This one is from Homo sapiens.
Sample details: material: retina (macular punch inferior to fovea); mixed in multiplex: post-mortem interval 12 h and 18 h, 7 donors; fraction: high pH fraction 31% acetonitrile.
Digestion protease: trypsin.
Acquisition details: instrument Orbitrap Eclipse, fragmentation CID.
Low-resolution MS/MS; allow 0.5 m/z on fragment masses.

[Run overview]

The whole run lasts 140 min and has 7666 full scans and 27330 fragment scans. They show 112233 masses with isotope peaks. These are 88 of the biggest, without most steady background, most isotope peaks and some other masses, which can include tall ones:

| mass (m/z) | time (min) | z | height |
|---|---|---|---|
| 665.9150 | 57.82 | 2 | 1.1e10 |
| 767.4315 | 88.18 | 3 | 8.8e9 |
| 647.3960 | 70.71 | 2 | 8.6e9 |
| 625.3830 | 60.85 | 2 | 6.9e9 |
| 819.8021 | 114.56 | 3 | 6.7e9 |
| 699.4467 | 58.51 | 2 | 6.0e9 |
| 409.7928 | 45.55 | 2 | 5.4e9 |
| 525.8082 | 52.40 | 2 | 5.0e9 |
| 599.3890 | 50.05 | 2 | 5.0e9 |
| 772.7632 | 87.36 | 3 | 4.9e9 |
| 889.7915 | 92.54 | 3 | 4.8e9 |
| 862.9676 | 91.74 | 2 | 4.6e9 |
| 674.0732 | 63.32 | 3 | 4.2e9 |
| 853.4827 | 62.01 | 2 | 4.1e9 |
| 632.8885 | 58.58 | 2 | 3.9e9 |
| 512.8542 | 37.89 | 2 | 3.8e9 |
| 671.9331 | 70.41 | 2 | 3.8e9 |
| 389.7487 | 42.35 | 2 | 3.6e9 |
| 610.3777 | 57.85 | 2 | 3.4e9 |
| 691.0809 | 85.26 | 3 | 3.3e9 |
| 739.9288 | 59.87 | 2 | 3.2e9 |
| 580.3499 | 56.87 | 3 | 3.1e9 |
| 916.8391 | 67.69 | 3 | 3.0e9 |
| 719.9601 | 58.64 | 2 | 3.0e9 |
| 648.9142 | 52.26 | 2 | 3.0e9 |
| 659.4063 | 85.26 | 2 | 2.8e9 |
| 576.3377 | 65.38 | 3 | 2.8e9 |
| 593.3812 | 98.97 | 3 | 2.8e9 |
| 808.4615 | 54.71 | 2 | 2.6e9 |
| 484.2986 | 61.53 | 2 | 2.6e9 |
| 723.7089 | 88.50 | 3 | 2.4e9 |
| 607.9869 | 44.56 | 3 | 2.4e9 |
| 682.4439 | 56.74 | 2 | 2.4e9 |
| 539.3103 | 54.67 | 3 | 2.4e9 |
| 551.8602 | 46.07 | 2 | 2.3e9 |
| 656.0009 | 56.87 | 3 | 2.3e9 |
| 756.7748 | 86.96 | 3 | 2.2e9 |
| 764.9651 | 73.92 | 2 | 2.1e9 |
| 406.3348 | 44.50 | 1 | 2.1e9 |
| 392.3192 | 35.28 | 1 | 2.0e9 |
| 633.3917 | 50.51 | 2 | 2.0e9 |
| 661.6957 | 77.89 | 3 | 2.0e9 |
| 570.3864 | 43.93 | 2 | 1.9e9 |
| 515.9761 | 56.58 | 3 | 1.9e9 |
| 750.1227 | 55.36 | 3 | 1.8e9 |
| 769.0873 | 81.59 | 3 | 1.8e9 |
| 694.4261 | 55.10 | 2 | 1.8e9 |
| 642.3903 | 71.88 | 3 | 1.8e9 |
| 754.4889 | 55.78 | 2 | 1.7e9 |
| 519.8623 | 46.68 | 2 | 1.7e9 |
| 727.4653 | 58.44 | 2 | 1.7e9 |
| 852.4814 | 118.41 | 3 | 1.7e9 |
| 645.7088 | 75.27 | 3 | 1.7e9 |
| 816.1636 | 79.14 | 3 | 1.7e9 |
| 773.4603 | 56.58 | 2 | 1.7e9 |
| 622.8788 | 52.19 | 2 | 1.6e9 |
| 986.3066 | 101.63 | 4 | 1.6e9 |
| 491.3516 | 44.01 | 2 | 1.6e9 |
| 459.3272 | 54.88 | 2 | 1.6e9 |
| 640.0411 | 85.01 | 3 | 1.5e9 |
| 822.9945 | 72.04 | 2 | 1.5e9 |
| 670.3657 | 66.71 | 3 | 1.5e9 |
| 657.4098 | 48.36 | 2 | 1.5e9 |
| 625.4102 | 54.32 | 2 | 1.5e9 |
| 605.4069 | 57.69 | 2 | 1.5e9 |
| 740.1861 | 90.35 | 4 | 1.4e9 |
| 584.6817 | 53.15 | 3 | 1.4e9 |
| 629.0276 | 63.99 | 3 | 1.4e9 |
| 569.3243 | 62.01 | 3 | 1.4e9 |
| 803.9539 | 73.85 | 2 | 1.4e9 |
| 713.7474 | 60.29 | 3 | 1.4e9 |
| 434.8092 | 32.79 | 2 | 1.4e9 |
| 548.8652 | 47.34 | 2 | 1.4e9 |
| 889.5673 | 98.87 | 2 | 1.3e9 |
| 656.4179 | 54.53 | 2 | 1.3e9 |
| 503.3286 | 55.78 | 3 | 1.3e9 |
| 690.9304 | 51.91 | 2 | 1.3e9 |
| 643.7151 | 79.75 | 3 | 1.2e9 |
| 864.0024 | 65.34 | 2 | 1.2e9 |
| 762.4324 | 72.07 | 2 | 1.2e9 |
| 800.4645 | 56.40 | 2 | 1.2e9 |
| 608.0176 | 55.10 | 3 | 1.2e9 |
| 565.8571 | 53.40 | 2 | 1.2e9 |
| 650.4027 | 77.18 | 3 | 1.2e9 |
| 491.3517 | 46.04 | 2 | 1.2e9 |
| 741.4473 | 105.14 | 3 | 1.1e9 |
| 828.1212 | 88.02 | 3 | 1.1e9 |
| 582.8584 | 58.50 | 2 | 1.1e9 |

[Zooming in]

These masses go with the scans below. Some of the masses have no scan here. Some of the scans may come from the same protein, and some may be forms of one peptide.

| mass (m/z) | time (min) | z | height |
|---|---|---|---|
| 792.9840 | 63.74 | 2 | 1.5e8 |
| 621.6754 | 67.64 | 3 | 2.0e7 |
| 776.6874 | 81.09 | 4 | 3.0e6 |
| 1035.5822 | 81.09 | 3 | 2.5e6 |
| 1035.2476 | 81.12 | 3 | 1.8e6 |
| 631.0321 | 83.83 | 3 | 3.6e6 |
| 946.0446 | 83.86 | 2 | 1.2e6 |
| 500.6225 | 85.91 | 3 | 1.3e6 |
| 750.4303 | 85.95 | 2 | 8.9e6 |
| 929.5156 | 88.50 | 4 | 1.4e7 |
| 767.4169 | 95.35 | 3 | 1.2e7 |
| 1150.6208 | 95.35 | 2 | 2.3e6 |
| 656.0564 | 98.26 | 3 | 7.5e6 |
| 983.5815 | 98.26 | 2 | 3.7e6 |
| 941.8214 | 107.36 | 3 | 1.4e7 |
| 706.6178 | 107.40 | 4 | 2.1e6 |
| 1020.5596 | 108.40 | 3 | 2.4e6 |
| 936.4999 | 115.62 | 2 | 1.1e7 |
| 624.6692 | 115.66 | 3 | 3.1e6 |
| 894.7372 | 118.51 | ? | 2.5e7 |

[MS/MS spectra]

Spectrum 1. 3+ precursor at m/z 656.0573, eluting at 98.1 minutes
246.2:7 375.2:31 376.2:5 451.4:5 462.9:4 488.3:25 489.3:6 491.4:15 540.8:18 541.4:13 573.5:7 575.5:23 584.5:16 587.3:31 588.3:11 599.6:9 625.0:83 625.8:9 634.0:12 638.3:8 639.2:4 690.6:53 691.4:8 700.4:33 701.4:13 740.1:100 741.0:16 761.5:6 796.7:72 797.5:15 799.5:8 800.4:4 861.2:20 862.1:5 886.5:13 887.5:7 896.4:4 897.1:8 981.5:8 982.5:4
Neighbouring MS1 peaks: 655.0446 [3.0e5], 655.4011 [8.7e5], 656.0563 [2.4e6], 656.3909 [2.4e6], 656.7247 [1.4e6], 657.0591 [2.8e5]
Proposed peptides:
1. [TMTpro]-LLTEYGVSVLVLEAR | 0.99
Interpreted peaks:
  246.2 y2+
  375.2 y3+
  488.3 y4+
  587.3 y5+
  700.4 y6+
  799.5 y7+
  886.5 y8+
  761.5 b4+
  981.5 b6+
  491.4 b6++
  540.8 b7++
  584.5 b8++
  634.0 b9++
  690.6 b10++
  740.1 b11++
  796.7 b12++
  861.2 b13++
  575.5 b8-H2O++
  625.0 b9-H2O++
  376.2 y3+ isotope
  489.3 y4+ isotope
  588.3 y5+ isotope
  701.4 y6+ isotope
  800.4 y7+ isotope
  982.5 b6+ isotope

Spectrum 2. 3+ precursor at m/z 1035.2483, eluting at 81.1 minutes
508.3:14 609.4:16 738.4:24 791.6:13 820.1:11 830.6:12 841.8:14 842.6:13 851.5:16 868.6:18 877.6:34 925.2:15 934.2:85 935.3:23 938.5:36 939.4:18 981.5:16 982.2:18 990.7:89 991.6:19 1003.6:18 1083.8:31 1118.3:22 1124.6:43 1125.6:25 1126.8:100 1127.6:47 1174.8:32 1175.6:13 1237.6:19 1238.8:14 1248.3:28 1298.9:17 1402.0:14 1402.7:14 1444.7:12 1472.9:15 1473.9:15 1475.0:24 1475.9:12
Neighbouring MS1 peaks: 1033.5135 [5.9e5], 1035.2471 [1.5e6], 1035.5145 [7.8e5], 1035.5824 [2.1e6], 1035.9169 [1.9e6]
Proposed peptides:
1. [TMTpro]-TQPVVLGTASADHTALLWSIETGK[TMTpro] | 0.90
Interpreted peaks:
  508.3 y2+
  609.4 y3+
  738.4 y4+
  851.5 y5+
  938.5 y6+
  1124.6 y7+
  1237.6 y8+
  830.6 y12++
  1444.7 b12+
  791.6 b13++
  841.8 b14++
  877.6 b15++
  934.2 b16++
  990.7 b17++
  1083.8 b18++
  1126.8 b19++
  1248.3 b21++
  1298.9 b22++
  868.6 b15-H2O++
  925.2 b16-H2O++
  1118.3 b19-H2O++
  1174.8 b20-H2O++
  981.5 b17-H2O++ or b7-H2O+
  939.4 y6+ isotope
  1125.6 y7+ isotope
  1238.8 y8+ isotope

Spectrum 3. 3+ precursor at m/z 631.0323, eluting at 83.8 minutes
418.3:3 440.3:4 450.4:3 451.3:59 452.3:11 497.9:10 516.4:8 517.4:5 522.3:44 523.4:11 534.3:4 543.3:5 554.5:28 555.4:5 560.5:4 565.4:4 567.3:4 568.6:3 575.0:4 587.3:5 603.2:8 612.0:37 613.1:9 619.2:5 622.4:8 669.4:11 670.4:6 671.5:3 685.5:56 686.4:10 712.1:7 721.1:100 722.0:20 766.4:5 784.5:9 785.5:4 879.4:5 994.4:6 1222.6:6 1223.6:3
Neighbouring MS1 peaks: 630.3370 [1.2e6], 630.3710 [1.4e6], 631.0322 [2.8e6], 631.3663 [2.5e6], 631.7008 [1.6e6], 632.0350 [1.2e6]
Proposed peptides:
1. [TMTpro]-LYANLDLDFAK[TMTpro] | 0.99
Interpreted peaks:
  451.3 y1+
  522.3 y2+
  669.4 y3+
  784.5 y4+
  418.3 b1+
  879.4 b5+
  994.4 b6+
  1222.6 b8+
  612.0 b8++
  685.5 b9++
  721.1 b10++
  497.9 b6++ or y6-H2O++
  554.5 b7++ or y7-H2O++
  452.3 y1+ isotope
  523.4 y2+ isotope
  670.4 y3+ isotope
  785.5 y4+ isotope
  1223.6 b8+ isotope

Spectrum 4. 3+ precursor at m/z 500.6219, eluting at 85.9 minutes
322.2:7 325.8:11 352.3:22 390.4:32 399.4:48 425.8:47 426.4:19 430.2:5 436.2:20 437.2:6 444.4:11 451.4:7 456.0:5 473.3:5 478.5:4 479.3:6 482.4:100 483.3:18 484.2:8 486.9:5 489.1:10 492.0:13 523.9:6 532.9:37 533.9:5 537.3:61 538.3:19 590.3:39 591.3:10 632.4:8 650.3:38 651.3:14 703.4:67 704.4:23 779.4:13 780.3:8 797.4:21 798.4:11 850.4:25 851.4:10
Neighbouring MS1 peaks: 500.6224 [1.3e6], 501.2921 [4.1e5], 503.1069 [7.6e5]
Proposed peptides:
1. [TMTpro]-GDLLFLTNFR | 0.99
Interpreted peaks:
  322.2 y2+
  436.2 y3+
  537.3 y4+
  650.3 y5+
  325.8 y5++
  797.4 y6+
  399.4 y6++
  456.0 y7++
  590.3 b3+
  703.4 b4+
  352.3 b4++
  850.4 b5+
  425.8 b5++
  482.4 b6++
  532.9 b7++
  632.4 y5-H2O+
  779.4 y6-H2O+
  473.3 b6-H2O++
  523.9 b7-H2O++
  437.2 y3+ isotope
  538.3 y4+ isotope
  591.3 b3+ isotope
  651.3 y5+ isotope
  704.4 b4+ isotope
  798.4 y6+ isotope
  851.4 b5+ isotope

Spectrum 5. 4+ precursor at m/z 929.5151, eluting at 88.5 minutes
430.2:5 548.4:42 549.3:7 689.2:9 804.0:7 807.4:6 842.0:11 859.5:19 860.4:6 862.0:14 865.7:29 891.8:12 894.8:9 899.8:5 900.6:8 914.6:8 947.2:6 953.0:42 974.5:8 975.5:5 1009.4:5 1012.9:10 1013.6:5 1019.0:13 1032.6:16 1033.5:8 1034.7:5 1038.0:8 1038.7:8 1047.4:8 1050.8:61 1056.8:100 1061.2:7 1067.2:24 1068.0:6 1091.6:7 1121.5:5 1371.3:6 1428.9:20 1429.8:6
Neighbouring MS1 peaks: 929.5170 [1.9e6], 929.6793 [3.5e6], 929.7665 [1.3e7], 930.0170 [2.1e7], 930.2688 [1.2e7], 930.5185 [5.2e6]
Proposed peptides:
1. [TMTpro]-APHLVGPHLGLETGN[Deamidated]GGGVINLNAFDPTLPK[TMTpro] | 0.55
2. [TMTpro]-APHLVGPHLGLETGNGGGVIN[Deamidated]LNAFDPTLPK[TMTpro] | 0.05
3. anything else | 0.40
Localization is not certain.
Interpreted peaks for the first candidate:
  548.4 y2+
  859.5 y5+
  430.2 y5++
  974.5 y6+
  1121.5 y7+
  899.8 b15++
  1091.6 b20++
  804.0 b22+++
  842.0 b23+++
  865.7 b24+++
  1371.3 b25++
  914.6 b25+++
  1428.9 b26++
  953.0 b26+++
  1019.0 b28+++
  1056.8 b29+++
  1050.8 b29-H2O+++
  549.3 y2+ isotope
  860.4 y5+ isotope
  975.5 y6+ isotope

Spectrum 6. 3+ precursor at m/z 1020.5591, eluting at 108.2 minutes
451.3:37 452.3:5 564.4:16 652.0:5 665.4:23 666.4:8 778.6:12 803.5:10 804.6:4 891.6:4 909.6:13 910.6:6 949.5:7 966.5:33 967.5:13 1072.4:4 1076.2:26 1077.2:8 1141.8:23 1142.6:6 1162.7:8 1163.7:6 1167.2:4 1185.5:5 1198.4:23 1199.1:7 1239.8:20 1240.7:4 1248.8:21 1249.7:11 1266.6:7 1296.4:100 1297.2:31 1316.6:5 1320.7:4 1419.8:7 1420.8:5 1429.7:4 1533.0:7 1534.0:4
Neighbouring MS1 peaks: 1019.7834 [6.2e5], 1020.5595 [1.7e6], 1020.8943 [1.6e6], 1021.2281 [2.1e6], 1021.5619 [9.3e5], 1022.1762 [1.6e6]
Proposed peptides:
1. [TMTpro]-ALSGGLYPVSAVLC[Carbamidomethyl]DDDIMLTIK[TMTpro] | 0.99
Interpreted peaks:
  451.3 y1+
  564.4 y2+
  665.4 y3+
  778.6 y4+
  909.6 y5+
  1185.5 y18++
  803.5 b6+
  966.5 b7+
  1162.7 b9+
  1320.7 b11+
  1419.8 b12+
  1533.0 b13+
  1076.2 b18++
  1141.8 b19++
  1198.4 b20++
  1248.8 b21++
  891.6 y5-H2O+
  652.0 b11-H2O++
  1239.8 b21-H2O++
  1296.4 b22-H2O++
  452.3 y1+ isotope
  666.4 y3+ isotope
  804.6 b6+ isotope
  910.6 y5+ isotope
  967.5 b7+ isotope
  1163.7 b9+ isotope
  1420.8 b12+ isotope
  1534.0 b13+ isotope

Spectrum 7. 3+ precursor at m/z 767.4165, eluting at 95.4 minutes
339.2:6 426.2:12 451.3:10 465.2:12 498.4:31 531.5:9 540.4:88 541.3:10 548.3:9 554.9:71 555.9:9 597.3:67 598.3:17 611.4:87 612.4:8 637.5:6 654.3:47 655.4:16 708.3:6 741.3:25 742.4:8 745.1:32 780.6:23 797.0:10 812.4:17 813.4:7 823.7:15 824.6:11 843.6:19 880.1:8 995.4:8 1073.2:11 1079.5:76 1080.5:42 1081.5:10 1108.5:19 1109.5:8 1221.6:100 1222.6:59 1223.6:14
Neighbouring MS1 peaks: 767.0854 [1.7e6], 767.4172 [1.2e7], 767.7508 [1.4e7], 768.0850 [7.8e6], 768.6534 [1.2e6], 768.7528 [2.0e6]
Proposed peptides:
1. [TMTpro]-WENNFLIPGLASGPPDLR | 0.90
Interpreted peaks:
  597.3 y5+
  654.3 y6+
  741.3 y7+
  812.4 y8+
  1079.5 y11+
  540.4 y11++
  995.4 b5+
  498.4 b5++
  1108.5 b6+
  554.9 b6++
  1221.6 b7+
  611.4 b7++
  745.1 b10++
  780.6 b11++
  531.5 y11-H2O++
  843.6 b13-H2O++
  598.3 y5+ isotope
  655.4 y6+ isotope
  742.4 y7+ isotope
  813.4 y8+ isotope
  1080.5 y11+ isotope
  1109.5 b6+ isotope
  1222.6 b7+ isotope

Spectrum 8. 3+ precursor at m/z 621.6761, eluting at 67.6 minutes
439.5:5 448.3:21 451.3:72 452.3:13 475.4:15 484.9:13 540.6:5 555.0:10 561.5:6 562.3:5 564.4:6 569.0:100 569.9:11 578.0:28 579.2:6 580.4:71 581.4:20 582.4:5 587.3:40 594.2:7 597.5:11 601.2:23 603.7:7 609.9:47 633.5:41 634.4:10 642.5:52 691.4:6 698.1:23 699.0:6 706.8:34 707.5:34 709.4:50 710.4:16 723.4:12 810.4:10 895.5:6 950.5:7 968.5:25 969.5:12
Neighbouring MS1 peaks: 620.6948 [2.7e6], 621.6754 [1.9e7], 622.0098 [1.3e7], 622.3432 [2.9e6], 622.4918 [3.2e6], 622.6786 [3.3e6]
Proposed peptides:
1. [TMTpro]-GIFTSGTWEEK[TMTpro] | 0.99
Interpreted peaks:
  451.3 y1+
  580.4 y2+
  709.4 y3+
  895.5 y4+
  448.3 y4++
  475.4 b2+
  723.4 b4+
  810.4 b5+
  968.5 b7+
  484.9 b7++
  578.0 b8++
  642.5 b9++
  706.8 b10++
  691.4 y3-H2O+
  950.5 b7-H2O+
  569.0 b8-H2O++
  633.5 b9-H2O++
  698.1 b10-H2O++
  452.3 y1+ isotope
  581.4 y2+ isotope
  710.4 y3+ isotope
  969.5 b7+ isotope

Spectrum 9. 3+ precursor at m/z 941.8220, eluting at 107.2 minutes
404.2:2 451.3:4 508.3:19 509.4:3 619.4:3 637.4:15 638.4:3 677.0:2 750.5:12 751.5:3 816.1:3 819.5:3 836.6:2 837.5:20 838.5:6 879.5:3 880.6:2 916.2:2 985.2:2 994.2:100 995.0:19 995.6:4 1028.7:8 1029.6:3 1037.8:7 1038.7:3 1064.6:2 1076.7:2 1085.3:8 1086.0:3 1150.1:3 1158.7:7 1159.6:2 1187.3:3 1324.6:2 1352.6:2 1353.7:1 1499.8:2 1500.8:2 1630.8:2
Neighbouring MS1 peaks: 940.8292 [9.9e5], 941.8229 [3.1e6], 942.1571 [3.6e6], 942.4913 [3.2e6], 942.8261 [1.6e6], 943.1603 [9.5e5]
Proposed peptides:
1. [TMTpro]-VFQAENPFDFMENISLEGK[TMTpro] | 0.99
Interpreted peaks:
  451.3 y1+
  508.3 y2+
  637.4 y3+
  837.5 y5+
  1324.6 y9+
  404.2 b1+
  879.5 b5+
  1352.6 b9+
  677.0 b9++
  1499.8 b10+
  1630.8 b11+
  816.1 b11++
  994.2 b14++
  1158.7 b17++
  1187.3 b18++
  819.5 y5-H2O+
  1085.3 b16-H2O++
  1028.7 b15-H2O++ or y15-H2O++
  509.4 y2+ isotope
  638.4 y3+ isotope
  838.5 y5+ isotope
  1353.7 b9+ isotope
  1500.8 b10+ isotope

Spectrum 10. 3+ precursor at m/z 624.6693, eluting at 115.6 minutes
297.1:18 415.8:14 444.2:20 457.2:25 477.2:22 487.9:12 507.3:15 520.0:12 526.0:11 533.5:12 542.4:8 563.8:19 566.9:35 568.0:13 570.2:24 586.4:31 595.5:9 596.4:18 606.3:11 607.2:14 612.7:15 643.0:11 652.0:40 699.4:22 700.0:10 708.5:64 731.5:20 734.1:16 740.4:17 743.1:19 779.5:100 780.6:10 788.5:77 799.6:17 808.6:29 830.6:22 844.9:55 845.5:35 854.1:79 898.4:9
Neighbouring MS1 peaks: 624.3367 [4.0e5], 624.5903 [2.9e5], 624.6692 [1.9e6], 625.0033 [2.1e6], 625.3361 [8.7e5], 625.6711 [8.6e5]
Proposed peptides:
1. [TMTpro]-VVLDVGSGTGILC[Carbamidomethyl]MF | 0.90
Interpreted peaks:
  297.1 y2+
  457.2 y3+
  570.2 y4+
  740.4 y6+
  898.4 y8+
  731.5 b4+
  830.6 b5+
  487.9 b7++
  566.9 b9++
  595.5 b10++
  652.0 b11++
  708.5 b12++
  788.5 b13++
  854.1 b14++
  507.3 b8-H2O++
  586.4 b10-H2O++
  643.0 b11-H2O++
  779.5 b13-H2O++
  844.9 b14-H2O++

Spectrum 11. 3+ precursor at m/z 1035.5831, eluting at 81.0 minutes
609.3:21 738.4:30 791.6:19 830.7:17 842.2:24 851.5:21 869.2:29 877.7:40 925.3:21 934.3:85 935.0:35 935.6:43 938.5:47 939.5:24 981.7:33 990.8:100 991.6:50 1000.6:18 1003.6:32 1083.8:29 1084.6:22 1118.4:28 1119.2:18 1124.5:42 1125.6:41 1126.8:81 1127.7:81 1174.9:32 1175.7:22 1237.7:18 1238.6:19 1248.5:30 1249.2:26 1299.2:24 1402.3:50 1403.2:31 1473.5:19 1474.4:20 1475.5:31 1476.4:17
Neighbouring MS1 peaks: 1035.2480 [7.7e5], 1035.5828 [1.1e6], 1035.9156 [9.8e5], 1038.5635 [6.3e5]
Proposed peptides:
1. [TMTpro]-TQPVVLGTASADHTALLWSIETGK[TMTpro] isolated at M+1 | 0.90
Interpreted peaks:
  609.3 y3+
  738.4 y4+
  851.5 y5+
  938.5 y6+
  1124.5 y7+
  1237.7 y8+
  830.7 y12++
  791.6 b13++
  842.2 b14++
  877.7 b15++
  934.3 b16++
  990.8 b17++
  1083.8 b18++
  1126.8 b19++
  1248.5 b21++
  1118.4 b19-H2O++
  981.7 b17-H2O++ or b7-H2O+
  939.5 y6+ isotope

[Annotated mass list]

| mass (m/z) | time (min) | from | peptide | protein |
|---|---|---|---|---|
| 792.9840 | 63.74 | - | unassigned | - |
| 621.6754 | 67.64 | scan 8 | [TMTpro]-GIFTSGTWEEK[TMTpro] | RAB3GAP1 |
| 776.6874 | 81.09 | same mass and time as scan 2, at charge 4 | [TMTpro]-TQPVVLGTASADHTALLWSIETGK[TMTpro] | WDR37 |
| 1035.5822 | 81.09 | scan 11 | [TMTpro]-TQPVVLGTASADHTALLWSIETGK[TMTpro] isolated at M+1 | WDR37 |
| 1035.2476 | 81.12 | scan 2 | [TMTpro]-TQPVVLGTASADHTALLWSIETGK[TMTpro] | WDR37 |
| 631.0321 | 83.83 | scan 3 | [TMTpro]-LYANLDLDFAK[TMTpro] | RICTOR |
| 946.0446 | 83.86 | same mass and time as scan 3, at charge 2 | [TMTpro]-LYANLDLDFAK[TMTpro] | RICTOR |
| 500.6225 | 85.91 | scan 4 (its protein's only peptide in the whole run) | [TMTpro]-GDLLFLTNFR | SEC11C (rests on one peptide) |
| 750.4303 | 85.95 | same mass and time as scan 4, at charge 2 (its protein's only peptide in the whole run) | [TMTpro]-GDLLFLTNFR | SEC11C (rests on one peptide) |
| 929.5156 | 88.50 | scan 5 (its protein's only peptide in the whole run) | [TMTpro]-APHLVGPHLGLETGN[Deamidated]GGGVINLNAFDPTLPK[TMTpro] (uncertain) | FAHD2A (or a close relative), if the peptide is right (rests on one peptide) |
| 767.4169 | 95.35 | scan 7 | [TMTpro]-WENNFLIPGLASGPPDLR | RAB3GAP1 |
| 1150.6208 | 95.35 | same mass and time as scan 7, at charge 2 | [TMTpro]-WENNFLIPGLASGPPDLR | RAB3GAP1 |
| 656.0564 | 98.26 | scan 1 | [TMTpro]-LLTEYGVSVLVLEAR | MAOA |
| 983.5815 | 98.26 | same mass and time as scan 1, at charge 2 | [TMTpro]-LLTEYGVSVLVLEAR | MAOA |
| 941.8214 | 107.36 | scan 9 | [TMTpro]-VFQAENPFDFMENISLEGK[TMTpro] | RRM2B |
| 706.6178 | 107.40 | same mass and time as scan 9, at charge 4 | [TMTpro]-VFQAENPFDFMENISLEGK[TMTpro] | RRM2B |
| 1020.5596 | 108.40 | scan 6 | [TMTpro]-ALSGGLYPVSAVLC[Carbamidomethyl]DDDIMLTIK[TMTpro] | OAT |
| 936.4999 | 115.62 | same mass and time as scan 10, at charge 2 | [TMTpro]-VVLDVGSGTGILC[Carbamidomethyl]MF | PRMT1 |
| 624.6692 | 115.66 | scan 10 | [TMTpro]-VVLDVGSGTGILC[Carbamidomethyl]MF | PRMT1 |
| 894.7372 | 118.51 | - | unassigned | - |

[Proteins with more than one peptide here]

- Scans 7 and 8: 2 peptides of Rab3 GTPase-activating protein catalytic subunit (RAB3GAP1, Q15042). These scans cover residues 51-61 and 492-509 of its 981 residues.